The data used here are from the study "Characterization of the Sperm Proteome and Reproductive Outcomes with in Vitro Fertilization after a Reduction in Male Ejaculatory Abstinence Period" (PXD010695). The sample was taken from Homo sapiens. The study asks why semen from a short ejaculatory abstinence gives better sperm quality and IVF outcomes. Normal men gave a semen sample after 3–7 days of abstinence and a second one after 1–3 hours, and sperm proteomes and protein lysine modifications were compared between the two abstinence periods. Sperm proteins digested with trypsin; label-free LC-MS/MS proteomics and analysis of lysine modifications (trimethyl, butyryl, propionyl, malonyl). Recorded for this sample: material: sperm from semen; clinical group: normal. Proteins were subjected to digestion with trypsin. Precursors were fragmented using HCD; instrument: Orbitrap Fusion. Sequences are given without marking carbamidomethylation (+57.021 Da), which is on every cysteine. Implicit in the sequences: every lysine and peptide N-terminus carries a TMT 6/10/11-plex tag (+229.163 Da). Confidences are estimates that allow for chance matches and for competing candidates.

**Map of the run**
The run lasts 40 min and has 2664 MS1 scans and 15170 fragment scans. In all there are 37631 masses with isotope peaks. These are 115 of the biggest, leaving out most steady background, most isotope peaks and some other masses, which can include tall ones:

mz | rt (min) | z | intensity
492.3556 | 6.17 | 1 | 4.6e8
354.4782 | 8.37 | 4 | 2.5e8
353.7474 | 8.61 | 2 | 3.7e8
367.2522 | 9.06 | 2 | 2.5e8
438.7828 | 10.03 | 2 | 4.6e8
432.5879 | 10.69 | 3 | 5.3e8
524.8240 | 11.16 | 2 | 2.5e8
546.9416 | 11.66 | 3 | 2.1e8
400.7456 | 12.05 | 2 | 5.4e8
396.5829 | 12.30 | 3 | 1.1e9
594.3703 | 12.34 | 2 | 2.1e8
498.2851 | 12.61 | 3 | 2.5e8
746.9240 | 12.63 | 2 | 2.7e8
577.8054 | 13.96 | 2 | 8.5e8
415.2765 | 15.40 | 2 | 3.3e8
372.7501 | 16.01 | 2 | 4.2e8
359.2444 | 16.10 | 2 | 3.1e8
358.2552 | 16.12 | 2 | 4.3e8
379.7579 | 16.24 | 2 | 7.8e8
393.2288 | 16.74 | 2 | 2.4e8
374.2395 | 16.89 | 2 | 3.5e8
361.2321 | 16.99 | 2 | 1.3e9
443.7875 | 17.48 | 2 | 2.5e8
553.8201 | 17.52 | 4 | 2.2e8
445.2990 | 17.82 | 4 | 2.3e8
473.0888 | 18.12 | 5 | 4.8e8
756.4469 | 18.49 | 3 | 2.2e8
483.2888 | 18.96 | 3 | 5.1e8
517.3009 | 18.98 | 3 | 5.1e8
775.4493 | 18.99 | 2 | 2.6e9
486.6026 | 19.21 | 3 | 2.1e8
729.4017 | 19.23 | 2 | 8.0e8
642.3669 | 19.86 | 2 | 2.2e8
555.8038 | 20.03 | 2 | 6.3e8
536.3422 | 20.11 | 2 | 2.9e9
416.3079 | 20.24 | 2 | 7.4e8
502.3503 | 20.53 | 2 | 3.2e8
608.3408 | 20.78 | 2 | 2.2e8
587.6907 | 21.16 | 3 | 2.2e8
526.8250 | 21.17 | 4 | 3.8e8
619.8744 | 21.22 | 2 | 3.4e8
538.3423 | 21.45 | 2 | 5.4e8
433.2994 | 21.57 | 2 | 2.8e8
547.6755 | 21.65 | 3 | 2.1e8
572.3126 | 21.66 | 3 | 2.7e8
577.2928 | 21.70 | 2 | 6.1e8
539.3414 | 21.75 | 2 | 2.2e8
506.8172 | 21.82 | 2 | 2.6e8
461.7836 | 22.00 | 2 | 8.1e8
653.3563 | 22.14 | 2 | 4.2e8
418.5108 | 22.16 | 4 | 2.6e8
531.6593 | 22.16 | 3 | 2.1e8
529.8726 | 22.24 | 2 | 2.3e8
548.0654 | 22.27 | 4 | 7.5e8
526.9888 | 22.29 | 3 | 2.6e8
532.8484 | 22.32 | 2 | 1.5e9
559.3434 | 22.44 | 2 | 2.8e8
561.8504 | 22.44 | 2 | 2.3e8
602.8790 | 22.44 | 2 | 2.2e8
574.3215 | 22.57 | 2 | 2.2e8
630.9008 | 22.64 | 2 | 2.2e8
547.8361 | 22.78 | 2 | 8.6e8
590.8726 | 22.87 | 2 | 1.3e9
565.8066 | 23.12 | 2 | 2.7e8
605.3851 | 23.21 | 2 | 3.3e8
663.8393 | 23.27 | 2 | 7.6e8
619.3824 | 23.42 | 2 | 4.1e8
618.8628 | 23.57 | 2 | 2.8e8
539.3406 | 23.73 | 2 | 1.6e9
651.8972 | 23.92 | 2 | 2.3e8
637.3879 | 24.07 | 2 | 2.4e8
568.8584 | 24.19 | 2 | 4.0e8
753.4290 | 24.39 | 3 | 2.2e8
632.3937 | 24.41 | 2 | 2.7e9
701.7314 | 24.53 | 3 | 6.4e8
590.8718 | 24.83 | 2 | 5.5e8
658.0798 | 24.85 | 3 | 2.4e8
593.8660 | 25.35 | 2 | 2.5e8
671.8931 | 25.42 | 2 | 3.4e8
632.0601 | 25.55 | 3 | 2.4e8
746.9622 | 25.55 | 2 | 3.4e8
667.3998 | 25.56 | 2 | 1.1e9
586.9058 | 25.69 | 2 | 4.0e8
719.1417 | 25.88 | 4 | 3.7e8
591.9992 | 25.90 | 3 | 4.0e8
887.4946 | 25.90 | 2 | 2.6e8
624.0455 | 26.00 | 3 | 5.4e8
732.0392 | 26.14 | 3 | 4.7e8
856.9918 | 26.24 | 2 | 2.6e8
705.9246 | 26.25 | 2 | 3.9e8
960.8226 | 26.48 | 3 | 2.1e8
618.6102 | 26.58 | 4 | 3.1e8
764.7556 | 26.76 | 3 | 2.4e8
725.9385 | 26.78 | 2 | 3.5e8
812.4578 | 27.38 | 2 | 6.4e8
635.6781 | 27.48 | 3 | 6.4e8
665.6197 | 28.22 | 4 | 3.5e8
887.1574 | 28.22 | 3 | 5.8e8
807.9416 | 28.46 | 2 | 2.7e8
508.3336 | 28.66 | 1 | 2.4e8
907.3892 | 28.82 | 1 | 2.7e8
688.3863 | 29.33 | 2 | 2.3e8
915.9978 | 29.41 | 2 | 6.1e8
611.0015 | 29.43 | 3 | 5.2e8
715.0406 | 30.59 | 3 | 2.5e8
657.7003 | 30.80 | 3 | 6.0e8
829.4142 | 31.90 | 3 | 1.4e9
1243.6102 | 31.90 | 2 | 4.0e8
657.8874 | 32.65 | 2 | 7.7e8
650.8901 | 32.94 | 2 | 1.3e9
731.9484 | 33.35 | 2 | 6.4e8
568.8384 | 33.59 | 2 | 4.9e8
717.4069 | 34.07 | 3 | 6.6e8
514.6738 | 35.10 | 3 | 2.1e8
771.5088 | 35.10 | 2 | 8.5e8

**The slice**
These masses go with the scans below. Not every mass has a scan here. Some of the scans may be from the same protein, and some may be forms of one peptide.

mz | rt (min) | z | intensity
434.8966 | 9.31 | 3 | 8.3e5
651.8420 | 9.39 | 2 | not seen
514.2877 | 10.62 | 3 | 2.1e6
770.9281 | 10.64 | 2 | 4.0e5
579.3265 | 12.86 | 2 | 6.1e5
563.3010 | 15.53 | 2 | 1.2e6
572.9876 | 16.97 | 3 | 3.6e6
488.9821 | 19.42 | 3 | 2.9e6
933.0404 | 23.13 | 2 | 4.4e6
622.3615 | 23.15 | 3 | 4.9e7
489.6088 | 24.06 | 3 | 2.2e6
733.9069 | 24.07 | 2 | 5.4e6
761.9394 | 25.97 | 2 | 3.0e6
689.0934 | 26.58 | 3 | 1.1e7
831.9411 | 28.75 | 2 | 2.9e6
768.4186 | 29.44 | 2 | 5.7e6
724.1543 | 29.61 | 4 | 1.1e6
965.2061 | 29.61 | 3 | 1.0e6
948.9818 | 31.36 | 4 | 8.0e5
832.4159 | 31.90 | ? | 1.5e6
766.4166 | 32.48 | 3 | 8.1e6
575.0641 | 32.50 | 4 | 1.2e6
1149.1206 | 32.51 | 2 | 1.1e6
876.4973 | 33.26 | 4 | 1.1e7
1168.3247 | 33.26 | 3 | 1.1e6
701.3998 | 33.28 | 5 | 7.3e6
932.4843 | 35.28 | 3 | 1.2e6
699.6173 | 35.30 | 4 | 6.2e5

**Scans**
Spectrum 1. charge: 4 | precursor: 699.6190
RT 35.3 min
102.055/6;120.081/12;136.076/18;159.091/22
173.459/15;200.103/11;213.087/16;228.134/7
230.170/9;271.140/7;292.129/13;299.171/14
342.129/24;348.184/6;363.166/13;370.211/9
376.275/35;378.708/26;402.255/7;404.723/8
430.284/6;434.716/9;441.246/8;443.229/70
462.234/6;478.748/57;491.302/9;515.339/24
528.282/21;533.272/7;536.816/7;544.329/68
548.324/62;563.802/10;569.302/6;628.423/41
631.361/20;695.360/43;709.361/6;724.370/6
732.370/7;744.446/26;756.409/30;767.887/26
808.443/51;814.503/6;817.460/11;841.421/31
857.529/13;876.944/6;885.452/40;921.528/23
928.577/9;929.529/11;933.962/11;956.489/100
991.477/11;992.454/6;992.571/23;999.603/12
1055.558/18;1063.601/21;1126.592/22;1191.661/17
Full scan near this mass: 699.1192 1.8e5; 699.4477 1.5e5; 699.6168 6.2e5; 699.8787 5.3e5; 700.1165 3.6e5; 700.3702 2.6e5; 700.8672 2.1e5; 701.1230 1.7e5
Call: ATILWDNAFSEMDRVPFVVAER
Reliability: 0.99
Alternative assignments: n/a
From: Signal transducer and activator of transcription 6 (STAT6, P42226)
Fragment matches:
ion	m/z
y7	817.460
y9++	536.816
y12++	724.370
y13++	767.887
y14++	841.421
y15++	876.944
y16++	933.962
y17++	991.477
b2	402.255
b3	515.339
b4	628.423
b5	814.503
b6	929.529
precursor-NH3++++	695.360
internal-ILWD	528.282
E immonium	102.055
F immonium	120.081
W immonium	159.091
whole tag	230.170

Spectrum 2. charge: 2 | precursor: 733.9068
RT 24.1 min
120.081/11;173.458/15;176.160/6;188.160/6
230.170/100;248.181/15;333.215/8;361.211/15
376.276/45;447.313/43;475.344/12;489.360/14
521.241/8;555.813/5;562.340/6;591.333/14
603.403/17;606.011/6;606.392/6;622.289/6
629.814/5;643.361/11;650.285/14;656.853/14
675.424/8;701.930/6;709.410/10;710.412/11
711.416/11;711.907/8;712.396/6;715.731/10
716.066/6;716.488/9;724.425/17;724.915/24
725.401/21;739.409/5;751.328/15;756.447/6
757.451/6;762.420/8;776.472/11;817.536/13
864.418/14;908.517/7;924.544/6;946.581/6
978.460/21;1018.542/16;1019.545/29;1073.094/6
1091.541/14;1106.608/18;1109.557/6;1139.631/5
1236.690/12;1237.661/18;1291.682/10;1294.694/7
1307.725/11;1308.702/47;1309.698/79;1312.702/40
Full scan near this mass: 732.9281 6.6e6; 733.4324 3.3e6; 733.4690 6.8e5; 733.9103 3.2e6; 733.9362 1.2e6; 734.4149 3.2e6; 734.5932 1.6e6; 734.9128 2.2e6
Call: MCETLNLK
Reliability: 0.99
Alternative assignments: n/a
From: Signal transducer and activator of transcription 6 (STAT6, P42226)
Fragment matches:
ion	m/z
y1	376.276
y2	489.360
y3	603.403
y4	716.488
y5	817.536
y6	946.581
y7	1106.608
b1	361.211
b2	521.241
b3	650.285
b4	751.328
b5	864.418
b6	978.460
b7	1091.541
a1	333.215
a3	622.289
precursor-NH3++	725.401
whole tag	230.170

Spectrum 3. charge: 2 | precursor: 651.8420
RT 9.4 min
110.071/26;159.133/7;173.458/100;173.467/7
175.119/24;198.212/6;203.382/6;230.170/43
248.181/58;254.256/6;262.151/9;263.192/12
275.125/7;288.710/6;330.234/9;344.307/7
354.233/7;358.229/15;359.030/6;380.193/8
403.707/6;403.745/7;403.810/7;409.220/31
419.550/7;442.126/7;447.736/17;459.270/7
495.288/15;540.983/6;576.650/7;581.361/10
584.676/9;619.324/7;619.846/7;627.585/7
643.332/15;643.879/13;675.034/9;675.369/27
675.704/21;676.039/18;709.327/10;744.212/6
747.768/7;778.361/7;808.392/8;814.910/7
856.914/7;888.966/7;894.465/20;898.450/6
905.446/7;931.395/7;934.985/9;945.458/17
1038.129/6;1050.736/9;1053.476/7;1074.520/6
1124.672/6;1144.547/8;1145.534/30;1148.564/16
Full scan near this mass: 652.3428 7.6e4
Call: QHVANDYAR
Reliability: 0.95
Alternative assignments: n/a
From: Lysosomal alpha-mannosidase (MAN2B1, O00754)
Fragment matches:
ion	m/z
y1	175.119
y3	409.220
y6	709.327
y7	808.392
y8	945.458
b1	358.229
b2	495.288
b6	894.465
b6++	447.736
a1	330.234
precursor-NH3++	643.332
H immonium	110.071
whole tag	230.170

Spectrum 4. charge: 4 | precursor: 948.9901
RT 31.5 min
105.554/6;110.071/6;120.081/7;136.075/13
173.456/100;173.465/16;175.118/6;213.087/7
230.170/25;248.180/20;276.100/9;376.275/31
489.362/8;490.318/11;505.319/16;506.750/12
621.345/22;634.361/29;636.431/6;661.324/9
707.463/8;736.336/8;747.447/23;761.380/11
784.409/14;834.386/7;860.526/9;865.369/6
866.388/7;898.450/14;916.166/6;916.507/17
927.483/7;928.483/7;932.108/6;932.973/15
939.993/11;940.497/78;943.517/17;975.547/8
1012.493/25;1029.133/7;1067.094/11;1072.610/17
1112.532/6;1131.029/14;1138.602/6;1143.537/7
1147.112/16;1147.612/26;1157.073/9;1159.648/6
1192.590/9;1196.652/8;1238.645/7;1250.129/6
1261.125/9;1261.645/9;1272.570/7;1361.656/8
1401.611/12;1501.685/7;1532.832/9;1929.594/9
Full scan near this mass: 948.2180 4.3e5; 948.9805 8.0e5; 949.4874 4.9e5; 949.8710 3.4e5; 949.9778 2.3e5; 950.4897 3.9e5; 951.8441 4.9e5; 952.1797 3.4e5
Call: DIYYNNMEEVCGGEKPYLSPDILEEK
Reliability: 0.90
Alternative assignments: n/a
From: Atlastin-3 (ATL3, Q6DD88)
Fragment matches:
ion	m/z
y1	376.275
y2	505.319
y3	634.361
y4	747.447
y5	860.526
y6	975.547
y7	1072.610
y8	1159.648
y11	1532.832
y15++	1067.094
y16++	1147.112
y17++	1196.652
y24+++	1112.532
b3	621.345
b4	784.409
b5	898.450
b6	1012.493
b7	1143.537
b8	1272.570
b9	1401.611
b15++	1131.029
y16-NH3++	1138.602
Y immonium	136.075
whole tag	230.170
y16++ 13C	1147.612

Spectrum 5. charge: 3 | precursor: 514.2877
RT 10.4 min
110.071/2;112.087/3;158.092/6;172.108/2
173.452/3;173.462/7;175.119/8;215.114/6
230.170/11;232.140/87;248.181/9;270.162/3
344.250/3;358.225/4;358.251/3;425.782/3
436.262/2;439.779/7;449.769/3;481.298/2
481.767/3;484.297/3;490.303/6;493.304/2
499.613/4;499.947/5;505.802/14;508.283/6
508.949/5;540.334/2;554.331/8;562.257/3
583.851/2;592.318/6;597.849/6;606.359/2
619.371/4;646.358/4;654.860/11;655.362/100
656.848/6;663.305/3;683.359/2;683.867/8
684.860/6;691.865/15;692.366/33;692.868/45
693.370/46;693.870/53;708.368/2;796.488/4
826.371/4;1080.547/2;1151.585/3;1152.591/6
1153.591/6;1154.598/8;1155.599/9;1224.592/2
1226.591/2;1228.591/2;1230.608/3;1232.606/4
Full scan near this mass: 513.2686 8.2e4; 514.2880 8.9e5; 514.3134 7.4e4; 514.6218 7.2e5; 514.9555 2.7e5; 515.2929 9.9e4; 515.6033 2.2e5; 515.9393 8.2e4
Call: QKYTQSN(deam)GR
Reliability: 0.99
Alternative assignments: n/a
From: Proteasome subunit alpha-type 8 (PSMA8, Q8TAA3)
Fragment matches:
ion	m/z
y1	175.119
y2	232.140
y5	562.257
y6	663.305
y7	826.371
y8++	592.318
b2++	358.251
b3++	439.779
b4++	490.303
b5++	554.331
b6++	597.849
b7++	655.362
b8++	683.867
y1-NH3	158.092
y2-NH3	215.114
b4-H2O++	481.298
b7-H2O++	646.358
precursor-H2O+++	508.283
R-NH3 immonium	112.087
whole tag	230.170

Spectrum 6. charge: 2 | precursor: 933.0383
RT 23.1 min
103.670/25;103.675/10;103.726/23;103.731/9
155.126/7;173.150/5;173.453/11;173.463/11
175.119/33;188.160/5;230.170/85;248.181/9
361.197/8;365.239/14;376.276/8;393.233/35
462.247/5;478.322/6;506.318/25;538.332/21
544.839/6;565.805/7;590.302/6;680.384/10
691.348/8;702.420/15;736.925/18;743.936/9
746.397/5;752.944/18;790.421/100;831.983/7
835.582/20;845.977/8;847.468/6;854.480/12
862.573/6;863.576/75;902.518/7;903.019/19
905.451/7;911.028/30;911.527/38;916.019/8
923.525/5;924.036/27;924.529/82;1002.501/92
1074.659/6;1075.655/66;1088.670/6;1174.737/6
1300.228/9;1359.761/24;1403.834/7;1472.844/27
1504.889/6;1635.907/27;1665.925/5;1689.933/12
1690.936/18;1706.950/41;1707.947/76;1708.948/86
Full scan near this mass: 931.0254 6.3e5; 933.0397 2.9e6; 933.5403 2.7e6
Call: YLKPDVTQTWR
Reliability: 0.99
Alternative assignments: n/a
From: Sperm microtubule inner protein 8 (SPMIP8, Q6URK8)
Fragment matches:
ion	m/z
y1	175.119
y2	361.197
y3	462.247
y4	590.302
y5	691.348
y6	790.421
y7	905.451
y8	1002.501
y9	1359.761
y9++	680.384
y10	1472.844
y10++	736.925
b1	393.233
b2	506.318
b3	863.576
b5	1075.655
b5++	538.332
b8	1403.834
b8++	702.420
b9	1504.889
b9++	752.944
b10++	845.977
b9-H2O++	743.936
a1	365.239
a2	478.322
a3	835.582
precursor-H2O++	924.036
precursor-NH3++	924.529
whole tag	230.170

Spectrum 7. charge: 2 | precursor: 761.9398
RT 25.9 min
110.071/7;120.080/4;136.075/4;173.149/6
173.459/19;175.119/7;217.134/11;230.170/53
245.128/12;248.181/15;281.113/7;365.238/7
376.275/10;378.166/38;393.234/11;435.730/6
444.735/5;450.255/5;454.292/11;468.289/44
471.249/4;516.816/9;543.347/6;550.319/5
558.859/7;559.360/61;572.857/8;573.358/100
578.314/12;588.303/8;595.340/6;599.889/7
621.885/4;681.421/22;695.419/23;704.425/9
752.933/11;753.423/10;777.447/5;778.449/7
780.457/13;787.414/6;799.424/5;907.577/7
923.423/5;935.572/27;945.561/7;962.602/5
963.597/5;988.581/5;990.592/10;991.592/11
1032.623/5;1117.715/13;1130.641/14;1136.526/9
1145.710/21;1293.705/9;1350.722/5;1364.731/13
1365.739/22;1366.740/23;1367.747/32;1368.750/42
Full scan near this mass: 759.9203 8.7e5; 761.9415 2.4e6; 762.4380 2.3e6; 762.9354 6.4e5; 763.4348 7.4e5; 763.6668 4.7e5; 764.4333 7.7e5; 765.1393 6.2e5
Call: YGQKPLPFD
Reliability: 0.99
Alternative assignments: n/a
From: Sperm microtubule inner protein 8 (SPMIP8, Q6URK8)
Fragment matches:
ion	m/z
y2	281.113
y3	378.166
y5	588.303
y6	945.561
y8	1130.641
b1	393.234
b2	450.255
b3	578.314
b4	935.572
b4++	468.289
b5	1032.623
b5++	516.816
b6	1145.710
b6++	573.358
b7++	621.885
b8++	695.419
a1	365.238
a3	550.319
a4	907.577
a6	1117.715
precursor-H2O++	752.933
precursor-NH3++	753.423
internal-PF-CO	217.134
internal-PF	245.128
internal-GQK	543.347
F immonium	120.080
Y immonium	136.075
whole tag	230.170

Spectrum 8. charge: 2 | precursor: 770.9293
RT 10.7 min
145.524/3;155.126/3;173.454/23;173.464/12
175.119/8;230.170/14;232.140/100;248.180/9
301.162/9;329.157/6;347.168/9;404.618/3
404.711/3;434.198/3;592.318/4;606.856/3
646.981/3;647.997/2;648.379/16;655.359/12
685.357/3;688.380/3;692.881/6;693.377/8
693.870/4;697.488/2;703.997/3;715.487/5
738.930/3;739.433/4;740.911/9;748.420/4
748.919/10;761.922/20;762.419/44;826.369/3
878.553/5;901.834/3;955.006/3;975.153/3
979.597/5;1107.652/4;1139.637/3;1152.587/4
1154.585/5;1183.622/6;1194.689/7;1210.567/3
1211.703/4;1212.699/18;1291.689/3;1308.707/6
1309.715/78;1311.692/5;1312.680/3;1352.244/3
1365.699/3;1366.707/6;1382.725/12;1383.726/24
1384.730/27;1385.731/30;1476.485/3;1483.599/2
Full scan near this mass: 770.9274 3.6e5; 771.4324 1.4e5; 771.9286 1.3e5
The same neutral mass as scan 5, at another charge and at about the same time. Recurring here: that scan's b7++, y1, y2, y7 and y8++.
Call: QKYTQSN(deam)GR
Reliability: 0.99
Alternative assignments: n/a
From: Proteasome subunit alpha-type 8 (PSMA8, Q8TAA3)
Fragment matches:
ion	m/z
y1	175.119
y2	232.140
y3	347.168
y4	434.198
y7	826.369
y8	1183.622
y8++	592.318
b2	715.487
b3	878.553
b4	979.597
b5	1107.652
b6	1194.689
b7	1309.715
b7++	655.359
y3-H2O	329.157
precursor-H2O++	761.922
precursor-NH3++	762.419
whole tag	230.170

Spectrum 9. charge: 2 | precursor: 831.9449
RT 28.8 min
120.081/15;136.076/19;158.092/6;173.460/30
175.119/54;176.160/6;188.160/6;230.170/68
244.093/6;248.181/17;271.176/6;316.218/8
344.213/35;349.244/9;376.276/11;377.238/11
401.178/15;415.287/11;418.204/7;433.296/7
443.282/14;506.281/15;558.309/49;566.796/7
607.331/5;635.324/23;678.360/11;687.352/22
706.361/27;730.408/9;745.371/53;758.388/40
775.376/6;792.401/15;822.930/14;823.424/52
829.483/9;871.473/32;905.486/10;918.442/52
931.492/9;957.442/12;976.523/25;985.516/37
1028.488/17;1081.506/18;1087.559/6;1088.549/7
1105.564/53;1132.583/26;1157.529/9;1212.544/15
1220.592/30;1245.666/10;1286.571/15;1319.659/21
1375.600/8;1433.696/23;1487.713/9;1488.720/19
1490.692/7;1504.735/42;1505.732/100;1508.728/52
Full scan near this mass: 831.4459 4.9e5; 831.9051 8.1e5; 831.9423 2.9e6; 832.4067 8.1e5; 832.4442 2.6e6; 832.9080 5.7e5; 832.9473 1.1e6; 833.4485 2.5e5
Call: NVDEAINFINER
Reliability: 0.90
Alternative assignments: n/a
From: Aldehyde dehydrogenase family 3 member A2 (ALDH3A2, P51648)
Fragment matches:
ion	m/z
y1	175.119
y3	418.204
y5	678.360
y6	792.401
y7	905.486
y8	976.523
y9	1105.564
y10	1220.592
y11	1319.659
b1	344.213
b2	443.282
b3	558.309
b4	687.352
b5	758.388
b6	871.473
b7	985.516
b8	1132.583
b9	1245.666
y1-NH3	158.092
y3-NH3	401.178
y6-NH3	775.376
y9-H2O	1087.559
a1	316.218
a2	415.287
precursor-H2O++	822.930
precursor-NH3++	823.424
internal-NE	244.093
F immonium	120.081
whole tag	230.170
Probable second peptide in the scan: FEEAPDYMYLR (2+), giving b2 506.281, b3 635.324, b4 706.361, y5 745.371, b6 918.442, y8 1028.488, b7 1081.506, y9 1157.529, b8 1212.544, y10 1286.571, b9 1375.600

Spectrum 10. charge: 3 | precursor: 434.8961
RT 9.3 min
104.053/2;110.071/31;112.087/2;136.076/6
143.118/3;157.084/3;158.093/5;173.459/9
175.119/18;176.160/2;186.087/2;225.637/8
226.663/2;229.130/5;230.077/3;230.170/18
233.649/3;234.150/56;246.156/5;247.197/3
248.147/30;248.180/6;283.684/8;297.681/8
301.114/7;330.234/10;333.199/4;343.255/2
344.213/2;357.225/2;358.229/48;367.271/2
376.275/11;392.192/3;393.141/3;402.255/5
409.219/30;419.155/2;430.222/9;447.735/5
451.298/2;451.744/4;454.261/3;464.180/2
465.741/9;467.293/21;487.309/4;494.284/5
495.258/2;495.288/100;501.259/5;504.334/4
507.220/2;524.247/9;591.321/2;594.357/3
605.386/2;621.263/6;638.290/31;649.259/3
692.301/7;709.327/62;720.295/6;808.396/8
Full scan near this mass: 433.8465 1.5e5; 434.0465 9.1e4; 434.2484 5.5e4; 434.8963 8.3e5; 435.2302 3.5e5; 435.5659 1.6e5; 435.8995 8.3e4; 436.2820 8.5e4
The same neutral mass as scan 3, at another charge and at about the same time. The peaks in common include that scan's b1, b2, b6++, y1, y3, y6 and y7.
Call: QHVANDYAR
Reliability: 0.99
Alternative assignments: n/a
From: Lysosomal alpha-mannosidase (MAN2B1, O00754)
Fragment matches:
ion	m/z
y1	175.119
y2	246.156
y3	409.219
y4	524.247
y5	638.290
y6	709.327
y7	808.396
b1	358.229
b2	495.288
b2++	248.147
b3	594.357
b3++	297.681
b4++	333.199
b6++	447.735
y1-NH3	158.093
y2-NH3	229.130
y3-NH3	392.192
y4-NH3	507.220
y5-NH3	621.263
y6-NH3	692.301
a1	330.234
a2	467.293
internal-AN	186.087
internal-ND	230.077
internal-AND	301.114
internal-NDY	393.141
internal-ANDY	464.180
H immonium	110.071
R-NH3 immonium	112.087
Y immonium	136.076
whole tag	230.170

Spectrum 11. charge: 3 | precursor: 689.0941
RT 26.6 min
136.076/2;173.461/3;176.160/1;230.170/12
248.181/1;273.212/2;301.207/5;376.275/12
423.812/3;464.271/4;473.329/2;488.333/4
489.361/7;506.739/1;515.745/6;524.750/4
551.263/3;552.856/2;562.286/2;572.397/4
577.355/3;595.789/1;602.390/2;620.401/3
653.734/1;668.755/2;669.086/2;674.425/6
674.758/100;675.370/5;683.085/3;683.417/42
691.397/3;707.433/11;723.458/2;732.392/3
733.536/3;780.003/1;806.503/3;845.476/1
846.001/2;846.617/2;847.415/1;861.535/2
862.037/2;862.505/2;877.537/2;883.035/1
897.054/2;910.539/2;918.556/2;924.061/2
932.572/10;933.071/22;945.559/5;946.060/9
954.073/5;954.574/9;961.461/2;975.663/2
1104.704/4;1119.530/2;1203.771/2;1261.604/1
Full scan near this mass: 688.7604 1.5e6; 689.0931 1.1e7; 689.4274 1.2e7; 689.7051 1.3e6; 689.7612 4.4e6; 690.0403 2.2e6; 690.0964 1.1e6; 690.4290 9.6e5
Call: STEKGEELKK
Reliability: 0.70
Alternative assignments: n/a
From: Glutamate-rich protein 3 (ERICH3, Q5RHP9), if the peptide is right
Fragment matches:
ion	m/z
y1	376.275
y2	733.536
y3	846.617
y3++	423.812
y4	975.663
y4++	488.333
y5	1104.704
y5++	552.856
precursor-H2O+++	683.085
precursor-NH3+++	683.417
whole tag	230.170

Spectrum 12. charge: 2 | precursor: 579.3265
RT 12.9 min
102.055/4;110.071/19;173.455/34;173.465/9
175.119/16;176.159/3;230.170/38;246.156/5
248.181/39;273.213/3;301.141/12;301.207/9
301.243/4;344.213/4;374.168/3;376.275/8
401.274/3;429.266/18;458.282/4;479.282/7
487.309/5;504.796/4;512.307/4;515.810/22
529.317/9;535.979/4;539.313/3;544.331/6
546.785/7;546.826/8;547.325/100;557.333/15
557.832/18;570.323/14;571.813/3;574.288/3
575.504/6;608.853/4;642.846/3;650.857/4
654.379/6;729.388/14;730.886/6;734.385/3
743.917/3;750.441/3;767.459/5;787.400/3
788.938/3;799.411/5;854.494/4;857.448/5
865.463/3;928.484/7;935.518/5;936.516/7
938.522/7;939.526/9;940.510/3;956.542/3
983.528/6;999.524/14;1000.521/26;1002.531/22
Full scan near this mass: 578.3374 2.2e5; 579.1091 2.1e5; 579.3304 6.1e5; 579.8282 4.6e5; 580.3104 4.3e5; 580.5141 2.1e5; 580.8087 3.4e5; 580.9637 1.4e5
Call: AQPQLSER
Reliability: 0.99
Alternative assignments: n/a
From: F-box/WD repeat-containing protein 5 (FBXW5, Q969U6)
Fragment matches:
ion	m/z
y1	175.119
y6	729.388
y7	857.448
b1	301.207
b2	429.266
b4	654.379
b5	767.459
b6	854.494
b7	983.528
y3-NH3	374.168
b5-NH3	750.441
a1	273.213
a2	401.274
precursor-H2O++	570.323
E immonium	102.055
whole tag	230.170

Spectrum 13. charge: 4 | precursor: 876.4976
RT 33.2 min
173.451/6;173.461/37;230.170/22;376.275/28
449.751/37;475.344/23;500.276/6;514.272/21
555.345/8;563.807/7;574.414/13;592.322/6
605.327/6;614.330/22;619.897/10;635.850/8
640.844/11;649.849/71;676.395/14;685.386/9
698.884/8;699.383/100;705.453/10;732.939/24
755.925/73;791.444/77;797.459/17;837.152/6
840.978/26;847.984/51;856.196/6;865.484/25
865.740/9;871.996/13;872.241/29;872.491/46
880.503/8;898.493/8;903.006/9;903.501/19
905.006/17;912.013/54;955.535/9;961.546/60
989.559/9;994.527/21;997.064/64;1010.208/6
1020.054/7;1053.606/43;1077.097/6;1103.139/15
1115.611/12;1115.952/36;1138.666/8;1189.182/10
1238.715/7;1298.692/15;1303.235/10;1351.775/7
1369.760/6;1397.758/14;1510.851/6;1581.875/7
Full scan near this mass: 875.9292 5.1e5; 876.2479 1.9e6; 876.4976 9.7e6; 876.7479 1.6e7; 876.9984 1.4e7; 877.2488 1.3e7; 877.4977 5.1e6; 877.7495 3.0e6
Call: SVRPNDEVTAVLAVQTELKECMVVK
Reliability: 0.99
Alternative assignments: n/a
From: Prolactin-inducible protein (PIP, P12273)
Fragment matches:
ion	m/z
y1	376.275
y2	475.344
y3	574.414
y4	705.453
y5	865.484
y6	994.527
y7	1351.775
y7++	676.395
y8++	732.939
y9++	797.459
y10++	847.984
y11++	912.013
y12++	961.546
y13++	997.064
y14++	1053.606
y15++	1103.139
y16++	1138.666
y17++	1189.182
y18++	1238.715
y19++	1303.235
b6	898.493
b6++	449.751
b7++	514.272
b8++	563.807
b9++	614.330
b10	1298.692
b10++	649.849
b11	1397.758
b11++	699.383
b12	1510.851
b12++	755.925
b13	1581.875
b13++	791.444
b14++	840.978
b15++	905.006
b16++	955.535
b17++	1020.054
b19+++	837.152
b23+++	1010.208
y11-H2O++	903.006
y11-NH3++	903.501
b3-NH3	555.345
b9-H2O++	605.327
b10-H2O++	640.844
a11	1369.760
precursor-H2O++++	871.996
precursor-NH3++++	872.241
whole tag	230.170
precursor-NH3++++ 13C	872.491

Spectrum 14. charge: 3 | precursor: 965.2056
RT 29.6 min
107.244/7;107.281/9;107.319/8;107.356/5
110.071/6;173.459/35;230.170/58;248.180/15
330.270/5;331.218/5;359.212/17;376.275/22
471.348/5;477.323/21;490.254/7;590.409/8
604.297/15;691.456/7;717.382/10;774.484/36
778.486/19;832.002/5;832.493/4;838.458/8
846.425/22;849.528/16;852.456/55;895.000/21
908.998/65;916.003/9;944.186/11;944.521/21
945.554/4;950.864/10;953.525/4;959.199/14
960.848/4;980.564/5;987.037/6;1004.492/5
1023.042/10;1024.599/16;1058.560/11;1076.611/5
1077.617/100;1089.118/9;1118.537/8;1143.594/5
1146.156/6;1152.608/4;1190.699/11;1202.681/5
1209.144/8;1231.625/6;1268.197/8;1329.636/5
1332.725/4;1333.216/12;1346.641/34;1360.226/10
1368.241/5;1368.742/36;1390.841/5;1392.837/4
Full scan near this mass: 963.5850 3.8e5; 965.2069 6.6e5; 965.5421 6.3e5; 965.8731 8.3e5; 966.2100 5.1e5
Call: EMNLEGTNLDKLPMASTITK
Reliability: 0.99
Alternative assignments: n/a
From: Dynein regulatory complex protein 9 (IQCG, Q9H095)
Fragment matches:
ion	m/z
y1	376.275
y2	477.323
y3	590.409
y4	691.456
y5	778.486
y6	849.528
y7	980.564
y8	1077.617
y9	1190.699
y10++	774.484
y11++	832.002
y13++	945.554
y15++	1024.599
y16++	1089.118
y18++	1202.681
y19++	1268.197
b1	359.212
b2	490.254
b3	604.297
b4	717.382
b5	846.425
b7	1004.492
b8	1118.537
b9	1231.625
b10	1346.641
b11++	852.456
b12++	908.998
b14++	1023.042
b15++	1058.560
b17++	1152.608
b18++	1209.144
y6-NH3	832.493
b17-H2O++	1143.594
a1	331.218
precursor-H2O+++	959.199
internal-KL	471.348
whole tag	230.170

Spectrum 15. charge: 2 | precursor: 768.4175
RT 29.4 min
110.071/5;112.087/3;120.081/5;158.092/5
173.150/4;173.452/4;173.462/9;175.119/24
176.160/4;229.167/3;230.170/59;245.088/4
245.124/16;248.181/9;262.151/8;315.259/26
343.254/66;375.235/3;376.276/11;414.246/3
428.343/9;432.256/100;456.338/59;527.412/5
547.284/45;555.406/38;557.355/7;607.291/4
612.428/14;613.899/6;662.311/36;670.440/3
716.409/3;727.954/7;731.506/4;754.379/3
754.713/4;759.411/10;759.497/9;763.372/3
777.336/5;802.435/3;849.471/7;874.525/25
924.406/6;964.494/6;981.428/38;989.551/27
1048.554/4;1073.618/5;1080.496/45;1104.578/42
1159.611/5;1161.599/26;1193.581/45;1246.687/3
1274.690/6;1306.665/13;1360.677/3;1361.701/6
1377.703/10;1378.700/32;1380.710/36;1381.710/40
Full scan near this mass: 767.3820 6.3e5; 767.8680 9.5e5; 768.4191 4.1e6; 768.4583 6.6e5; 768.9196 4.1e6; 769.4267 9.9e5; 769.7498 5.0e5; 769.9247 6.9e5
Call: LIVGFDDDGISR
Reliability: 0.99
Alternative assignments: n/a
From: Proteasome subunit alpha-type 8 (PSMA8, Q8TAA3)
Fragment matches:
ion	m/z
y1	175.119
y2	262.151
y3	375.235
y4	432.256
y5	547.284
y6	662.311
y7	777.336
y8	924.406
y9	981.428
y10	1080.496
y11	1193.581
b1	343.254
b2	456.338
b3	555.406
b4	612.428
b5	759.497
b6	874.525
b7	989.551
b8	1104.578
b9	1161.599
b10	1274.690
y1-NH3	158.092
y2-NH3	245.124
y4-H2O	414.246
a1	315.259
a2	428.343
a3	527.412
a5	731.506
a10	1246.687
precursor-H2O++	759.411
R-NH3 immonium	112.087
F immonium	120.081
whole tag	230.170

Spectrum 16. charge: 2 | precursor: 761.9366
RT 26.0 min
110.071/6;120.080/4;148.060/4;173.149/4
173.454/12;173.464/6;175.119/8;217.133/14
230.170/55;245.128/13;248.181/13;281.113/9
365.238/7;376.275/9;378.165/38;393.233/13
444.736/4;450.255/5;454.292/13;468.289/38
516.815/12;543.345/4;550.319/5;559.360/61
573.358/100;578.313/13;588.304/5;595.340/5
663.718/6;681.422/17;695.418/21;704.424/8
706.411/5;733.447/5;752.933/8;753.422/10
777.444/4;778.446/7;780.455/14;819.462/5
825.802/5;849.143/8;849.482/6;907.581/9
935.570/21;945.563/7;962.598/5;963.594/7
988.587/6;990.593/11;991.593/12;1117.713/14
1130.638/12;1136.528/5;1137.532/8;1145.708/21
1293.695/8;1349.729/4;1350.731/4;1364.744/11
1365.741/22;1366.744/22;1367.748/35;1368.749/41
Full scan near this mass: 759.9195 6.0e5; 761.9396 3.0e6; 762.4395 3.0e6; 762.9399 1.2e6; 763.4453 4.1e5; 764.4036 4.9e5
The same precursor as scan 7 and at about the same time. The peaks in common include scan 7's b6, b6++, b8++, y2, y3, y5, y6 and y8.
Call: YGQKPLPFD
Reliability: 0.99
Alternative assignments: n/a
From: Sperm microtubule inner protein 8 (SPMIP8, Q6URK8)
Fragment matches:
ion	m/z
y2	281.113
y3	378.165
y5	588.304
y6	945.563
y8	1130.638
b1	393.233
b2	450.255
b3	578.313
b4	935.570
b4++	468.289
b5++	516.815
b6	1145.708
b6++	573.358
b8++	695.418
a1	365.238
a3	550.319
a4	907.581
a6	1117.713
precursor-H2O++	752.933
precursor-NH3++	753.422
internal-GQK	543.345
F immonium	120.080
whole tag	230.170

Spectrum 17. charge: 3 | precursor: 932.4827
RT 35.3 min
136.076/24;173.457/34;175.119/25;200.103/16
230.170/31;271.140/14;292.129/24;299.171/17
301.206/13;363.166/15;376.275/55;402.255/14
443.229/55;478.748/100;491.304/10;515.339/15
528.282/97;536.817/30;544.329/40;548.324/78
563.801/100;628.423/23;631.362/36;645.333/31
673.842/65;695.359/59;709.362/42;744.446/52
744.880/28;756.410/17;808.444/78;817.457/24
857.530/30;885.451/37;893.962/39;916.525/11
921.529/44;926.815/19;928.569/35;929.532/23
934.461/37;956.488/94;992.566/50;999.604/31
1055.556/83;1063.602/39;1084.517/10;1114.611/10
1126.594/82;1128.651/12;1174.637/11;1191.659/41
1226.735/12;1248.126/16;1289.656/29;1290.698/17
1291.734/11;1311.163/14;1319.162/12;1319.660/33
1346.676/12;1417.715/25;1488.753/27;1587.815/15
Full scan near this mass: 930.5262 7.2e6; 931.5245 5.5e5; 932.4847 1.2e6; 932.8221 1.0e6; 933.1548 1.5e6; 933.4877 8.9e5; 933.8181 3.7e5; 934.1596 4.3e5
Same neutral mass as scan 1, at another charge and at about the same time. Recurring here: that scan's b2, b3, b4, b6, y7 and y9++.
Call: ATILWDNAFSEMDRVPFVVAER
Reliability: 0.90
Alternative assignments: n/a
From: Signal transducer and activator of transcription 6 (STAT6, P42226)
Fragment matches:
ion	m/z
y1	175.119
y7	817.457
y8	916.525
y9++	536.817
y18++	1084.517
y21++	1248.126
b1	301.206
b2	402.255
b3	515.339
b4	628.423
b6	929.532
b8	1114.611
b21++	1311.163
precursor-NH3+++	926.815
whole tag	230.170

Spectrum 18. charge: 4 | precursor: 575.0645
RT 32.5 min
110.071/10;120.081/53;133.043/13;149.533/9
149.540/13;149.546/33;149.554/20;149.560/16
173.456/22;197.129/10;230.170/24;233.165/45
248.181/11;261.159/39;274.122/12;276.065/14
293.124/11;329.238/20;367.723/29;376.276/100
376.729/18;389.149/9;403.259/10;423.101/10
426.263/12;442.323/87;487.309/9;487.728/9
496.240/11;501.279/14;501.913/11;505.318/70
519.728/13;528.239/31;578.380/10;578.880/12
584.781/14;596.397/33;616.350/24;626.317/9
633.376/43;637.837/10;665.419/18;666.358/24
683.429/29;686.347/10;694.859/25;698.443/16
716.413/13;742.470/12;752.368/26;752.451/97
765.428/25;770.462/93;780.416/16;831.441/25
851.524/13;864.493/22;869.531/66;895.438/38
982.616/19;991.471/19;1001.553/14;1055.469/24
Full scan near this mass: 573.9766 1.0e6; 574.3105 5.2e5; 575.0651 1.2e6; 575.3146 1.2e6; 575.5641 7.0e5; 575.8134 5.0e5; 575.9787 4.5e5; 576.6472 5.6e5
Call: VLPGSSVLFLCDM(ox)QEK
Reliability: 0.99
Alternative assignments: n/a
From: Isochorismatase domain-containing protein 2 (ISOC2, Q96AB3)
Fragment matches:
ion	m/z
y1	376.276
y2	505.318
y3	633.376
y4	780.416
y5	895.438
y6	1055.469
y6++	528.239
y7++	584.781
b1	329.238
b2	442.323
b4	596.397
b5	683.429
b6	770.462
b7	869.531
b8	982.616
y2-H2O	487.309
y3-NH3	616.350
y4-CH4SO	716.413
y5-CH4SO	831.441
y6-CH4SO	991.471
y6-CH4SO++	496.240
y6-NH3++	519.728
b5-H2O	665.419
b6-H2O	752.451
b7-H2O	851.524
a6	742.470
internal-LF-CO	233.165
internal-LF	261.159
internal-LC	274.122
internal-CD	276.065
internal-LCD	389.149
internal-CDM(ox)	423.101
F immonium	120.081
C(cam) immonium	133.043
whole tag	230.170

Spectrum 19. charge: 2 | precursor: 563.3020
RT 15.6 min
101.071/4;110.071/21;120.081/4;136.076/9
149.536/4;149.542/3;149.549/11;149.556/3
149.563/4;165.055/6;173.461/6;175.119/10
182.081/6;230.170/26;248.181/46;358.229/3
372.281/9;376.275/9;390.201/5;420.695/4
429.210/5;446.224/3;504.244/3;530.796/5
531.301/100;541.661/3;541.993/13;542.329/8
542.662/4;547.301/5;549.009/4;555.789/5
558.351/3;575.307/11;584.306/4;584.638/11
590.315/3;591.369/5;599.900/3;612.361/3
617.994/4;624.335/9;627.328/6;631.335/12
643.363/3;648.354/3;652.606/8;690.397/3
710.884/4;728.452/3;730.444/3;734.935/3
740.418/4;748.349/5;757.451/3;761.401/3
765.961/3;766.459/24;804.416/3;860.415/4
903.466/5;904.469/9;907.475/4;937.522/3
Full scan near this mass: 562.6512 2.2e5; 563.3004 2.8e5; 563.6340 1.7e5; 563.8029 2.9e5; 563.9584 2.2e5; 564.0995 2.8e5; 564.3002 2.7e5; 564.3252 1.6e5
Call: unknown

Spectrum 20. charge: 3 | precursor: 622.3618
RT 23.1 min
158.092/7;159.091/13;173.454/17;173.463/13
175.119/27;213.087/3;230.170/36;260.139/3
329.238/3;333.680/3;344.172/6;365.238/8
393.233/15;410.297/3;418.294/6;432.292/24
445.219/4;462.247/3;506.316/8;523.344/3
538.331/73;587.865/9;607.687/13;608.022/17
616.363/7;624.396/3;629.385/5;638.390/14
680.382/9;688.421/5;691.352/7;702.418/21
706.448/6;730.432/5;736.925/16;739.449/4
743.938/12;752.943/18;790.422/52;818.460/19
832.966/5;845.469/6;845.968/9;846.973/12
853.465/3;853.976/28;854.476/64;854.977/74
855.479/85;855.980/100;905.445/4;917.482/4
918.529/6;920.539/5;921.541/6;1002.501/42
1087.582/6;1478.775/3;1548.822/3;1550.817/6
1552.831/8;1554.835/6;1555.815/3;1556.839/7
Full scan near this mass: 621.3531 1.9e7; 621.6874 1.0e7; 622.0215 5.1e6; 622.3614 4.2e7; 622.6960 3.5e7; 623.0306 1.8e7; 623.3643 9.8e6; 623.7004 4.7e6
Same neutral mass as scan 6, in a different charge state and at about the same time. Shared peaks include that scan's y1, y3, y5, y6, y7, y8, y9++ and y10++.
Call: YLKPDVTQTWR
Reliability: 0.99
Alternative assignments: n/a
From: Sperm microtubule inner protein 8 (SPMIP8, Q6URK8)
Fragment matches:
ion	m/z
y1	175.119
y3	462.247
y5	691.352
y6	790.422
y7	905.445
y8	1002.501
y9++	680.382
y10++	736.925
b1	393.233
b2	506.316
b3++	432.292
b5++	538.331
b6++	587.865
b7++	638.390
b8++	702.418
b9++	752.943
y1-NH3	158.092
y2-NH3	344.172
y3-NH3	445.219
b7-H2O++	629.385
b9-H2O++	743.938
a1	365.238
precursor-H2O+++	616.363
internal-PD	213.087
W immonium	159.091
whole tag	230.170

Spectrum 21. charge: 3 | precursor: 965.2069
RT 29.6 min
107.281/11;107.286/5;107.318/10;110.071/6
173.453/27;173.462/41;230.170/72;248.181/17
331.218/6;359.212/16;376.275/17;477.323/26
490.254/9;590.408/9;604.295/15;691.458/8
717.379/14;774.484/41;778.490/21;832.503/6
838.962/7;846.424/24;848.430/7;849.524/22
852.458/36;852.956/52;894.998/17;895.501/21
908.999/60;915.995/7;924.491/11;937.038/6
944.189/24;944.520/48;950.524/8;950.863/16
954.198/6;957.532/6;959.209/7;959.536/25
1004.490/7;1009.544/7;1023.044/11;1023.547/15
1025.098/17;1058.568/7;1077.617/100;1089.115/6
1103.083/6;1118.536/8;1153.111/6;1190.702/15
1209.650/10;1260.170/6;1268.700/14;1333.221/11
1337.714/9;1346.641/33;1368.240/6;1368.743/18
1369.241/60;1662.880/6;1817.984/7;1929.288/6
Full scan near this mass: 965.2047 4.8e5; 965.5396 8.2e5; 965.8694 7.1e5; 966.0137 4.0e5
Same precursor as scan 14 and at about the same time. Shared peaks include that scan's y3, y4, y5, y6, y8, y9, y10++ and y16++.
Call: EMNLEGTNLDKLPMASTITK
Reliability: 0.99
Alternative assignments: n/a
From: Dynein regulatory complex protein 9 (IQCG, Q9H095)
Fragment matches:
ion	m/z
y1	376.275
y2	477.323
y3	590.408
y4	691.458
y5	778.490
y6	849.524
y8	1077.617
y9	1190.702
y10++	774.484
y16++	1089.115
b1	359.212
b2	490.254
b3	604.295
b4	717.379
b5	846.424
b7	1004.490
b8	1118.536
b10	1346.641
b11++	852.458
b12++	908.999
b13++	957.532
b14++	1023.044
b15++	1058.568
y6-NH3	832.503
y13-NH3++	937.038
a1	331.218
precursor-H2O+++	959.209
precursor-NH3+++	959.536
whole tag	230.170
b11++ 13C	852.956
b14++ 13C	1023.547

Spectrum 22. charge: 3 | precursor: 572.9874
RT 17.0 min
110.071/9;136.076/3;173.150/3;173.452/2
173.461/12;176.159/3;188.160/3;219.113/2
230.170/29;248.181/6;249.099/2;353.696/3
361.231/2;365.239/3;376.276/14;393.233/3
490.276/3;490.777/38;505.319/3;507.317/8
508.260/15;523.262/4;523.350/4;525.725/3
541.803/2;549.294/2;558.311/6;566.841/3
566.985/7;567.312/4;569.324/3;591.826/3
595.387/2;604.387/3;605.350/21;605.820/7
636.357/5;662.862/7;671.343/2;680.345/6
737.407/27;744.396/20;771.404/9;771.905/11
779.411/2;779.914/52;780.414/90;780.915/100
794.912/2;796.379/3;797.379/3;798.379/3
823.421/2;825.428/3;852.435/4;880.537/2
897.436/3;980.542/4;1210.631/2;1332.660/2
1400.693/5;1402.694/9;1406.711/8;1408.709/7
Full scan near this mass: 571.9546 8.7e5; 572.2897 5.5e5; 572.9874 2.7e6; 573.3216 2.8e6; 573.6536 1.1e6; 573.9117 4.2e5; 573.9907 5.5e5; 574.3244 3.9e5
Call: YDKDTEMK
Reliability: 0.99
Alternative assignments: n/a
From: Dynein regulatory complex protein 9 (IQCG, Q9H095)
Fragment matches:
ion	m/z
y1	376.276
y2	507.317
y3	636.357
y4	737.407
y5	852.435
y6++	605.350
y7++	662.862
b1	393.233
b2	508.260
b4	980.542
b4++	490.777
b6	1210.631
b6++	605.820
b7++	671.343
a1	365.239
precursor-H2O+++	566.985
precursor-NH3+++	567.312
Y immonium	136.076
whole tag	230.170

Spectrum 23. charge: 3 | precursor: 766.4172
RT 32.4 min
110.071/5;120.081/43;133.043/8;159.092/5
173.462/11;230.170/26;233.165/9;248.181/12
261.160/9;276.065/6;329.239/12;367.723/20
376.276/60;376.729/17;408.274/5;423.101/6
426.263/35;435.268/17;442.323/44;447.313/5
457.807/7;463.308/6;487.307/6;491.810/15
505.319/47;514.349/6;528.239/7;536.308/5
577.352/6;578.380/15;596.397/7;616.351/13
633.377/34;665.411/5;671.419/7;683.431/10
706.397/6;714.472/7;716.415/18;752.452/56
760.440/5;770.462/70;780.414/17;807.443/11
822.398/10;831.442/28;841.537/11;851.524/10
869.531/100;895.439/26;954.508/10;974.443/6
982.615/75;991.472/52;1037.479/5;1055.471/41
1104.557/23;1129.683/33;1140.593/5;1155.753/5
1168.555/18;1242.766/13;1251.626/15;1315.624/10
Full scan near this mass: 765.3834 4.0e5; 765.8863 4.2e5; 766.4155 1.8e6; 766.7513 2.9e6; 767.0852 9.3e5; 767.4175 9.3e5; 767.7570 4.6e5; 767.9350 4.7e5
Same neutral mass as scan 18, in a different charge state and at about the same time. Recurring here: scan 18's b8, y1, y2, y3, y4, y5, y6 and y6++.
Call: VLPGSSVLFLCDM(ox)QEK
Reliability: 0.99
Alternative assignments: n/a
From: Isochorismatase domain-containing protein 2 (ISOC2, Q96AB3)
Fragment matches:
ion	m/z
y1	376.276
y2	505.319
y3	633.377
y4	780.414
y5	895.439
y6	1055.471
y6++	528.239
y7	1168.555
y8	1315.624
b1	329.239
b2	442.323
b4	596.397
b5	683.431
b6	770.462
b7	869.531
b8	982.615
b9	1129.683
b10	1242.766
y2-H2O	487.307
y3-NH3	616.351
y4-CH4SO	716.415
y5-CH4SO	831.442
y6-CH4SO	991.472
y7-CH4SO	1104.557
y8-CH4SO	1251.626
b6-H2O	752.452
b7-H2O	851.524
a7	841.537
internal-LF-CO	233.165
internal-LF	261.160
internal-CD	276.065
internal-CDM(ox)	423.101
F immonium	120.081
C(cam) immonium	133.043
whole tag	230.170

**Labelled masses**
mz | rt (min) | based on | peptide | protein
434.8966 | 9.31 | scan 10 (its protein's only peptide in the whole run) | QHVANDYAR | MAN2B1 (rests on one peptide)
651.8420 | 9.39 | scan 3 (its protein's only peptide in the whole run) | QHVANDYAR | MAN2B1 (rests on one peptide)
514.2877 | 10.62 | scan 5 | QKYTQSN(deam)GR | PSMA8
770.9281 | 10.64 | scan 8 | QKYTQSN(deam)GR | PSMA8
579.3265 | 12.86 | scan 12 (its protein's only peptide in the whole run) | AQPQLSER | FBXW5 (rests on one peptide)
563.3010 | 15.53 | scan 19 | unknown | -
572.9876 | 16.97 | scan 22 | YDKDTEMK | IQCG
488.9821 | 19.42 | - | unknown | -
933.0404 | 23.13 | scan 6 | YLKPDVTQTWR | SPMIP8
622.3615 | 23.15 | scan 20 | YLKPDVTQTWR | SPMIP8
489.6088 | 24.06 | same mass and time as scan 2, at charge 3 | MCETLNLK | STAT6
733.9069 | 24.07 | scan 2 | MCETLNLK | STAT6
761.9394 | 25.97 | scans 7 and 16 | YGQKPLPFD | SPMIP8
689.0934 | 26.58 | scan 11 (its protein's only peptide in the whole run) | STEKGEELKK (uncertain) | ERICH3, if the peptide is right (rests on one peptide)
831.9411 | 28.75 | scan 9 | NVDEAINFINER | ALDH3A2
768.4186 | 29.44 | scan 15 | LIVGFDDDGISR | PSMA8
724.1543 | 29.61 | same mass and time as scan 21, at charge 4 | EMNLEGTNLDKLPMASTITK | IQCG
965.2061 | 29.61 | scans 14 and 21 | EMNLEGTNLDKLPMASTITK | IQCG
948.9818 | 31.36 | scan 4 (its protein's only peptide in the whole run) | DIYYNNMEEVCGGEKPYLSPDILEEK | ATL3 (rests on one peptide)
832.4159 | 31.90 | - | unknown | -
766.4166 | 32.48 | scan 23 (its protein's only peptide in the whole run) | VLPGSSVLFLCDM(ox)QEK | ISOC2 (rests on one peptide)
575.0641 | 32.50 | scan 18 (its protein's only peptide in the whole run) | VLPGSSVLFLCDM(ox)QEK | ISOC2 (rests on one peptide)
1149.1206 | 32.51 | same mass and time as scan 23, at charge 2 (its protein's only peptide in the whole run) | VLPGSSVLFLCDM(ox)QEK | ISOC2 (rests on one peptide)
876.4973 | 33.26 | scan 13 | SVRPNDEVTAVLAVQTELKECMVVK | PIP
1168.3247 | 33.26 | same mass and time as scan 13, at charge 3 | SVRPNDEVTAVLAVQTELKECMVVK | PIP
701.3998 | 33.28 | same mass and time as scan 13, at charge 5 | SVRPNDEVTAVLAVQTELKECMVVK | PIP
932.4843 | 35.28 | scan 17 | ATILWDNAFSEMDRVPFVVAER | STAT6
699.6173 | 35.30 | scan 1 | ATILWDNAFSEMDRVPFVVAER | STAT6

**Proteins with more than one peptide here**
- Scans 1, 2 and 17: 2 peptides of Signal transducer and activator of transcription 6 (STAT6, P42226). These scans cover residues 424-445 and 451-458 of its 847 residues.
- Scans 5, 8 and 15: 2 peptides of Proteasome subunit alpha-type 8 (PSMA8, Q8TAA3). These scans cover residues 124-132 and 140-151 of its 256 residues.
- Scans 6, 7, 16 and 20: 2 peptides of Sperm microtubule inner protein 8 (SPMIP8, Q6URK8). These scans cover residues 164-174 and 186-194 of its 216 residues.
- Scans 14, 21 and 22: 2 peptides of Dynein regulatory complex protein 9 (IQCG, Q9H095). These scans cover residues 98-117 and 334-341 of its 443 residues.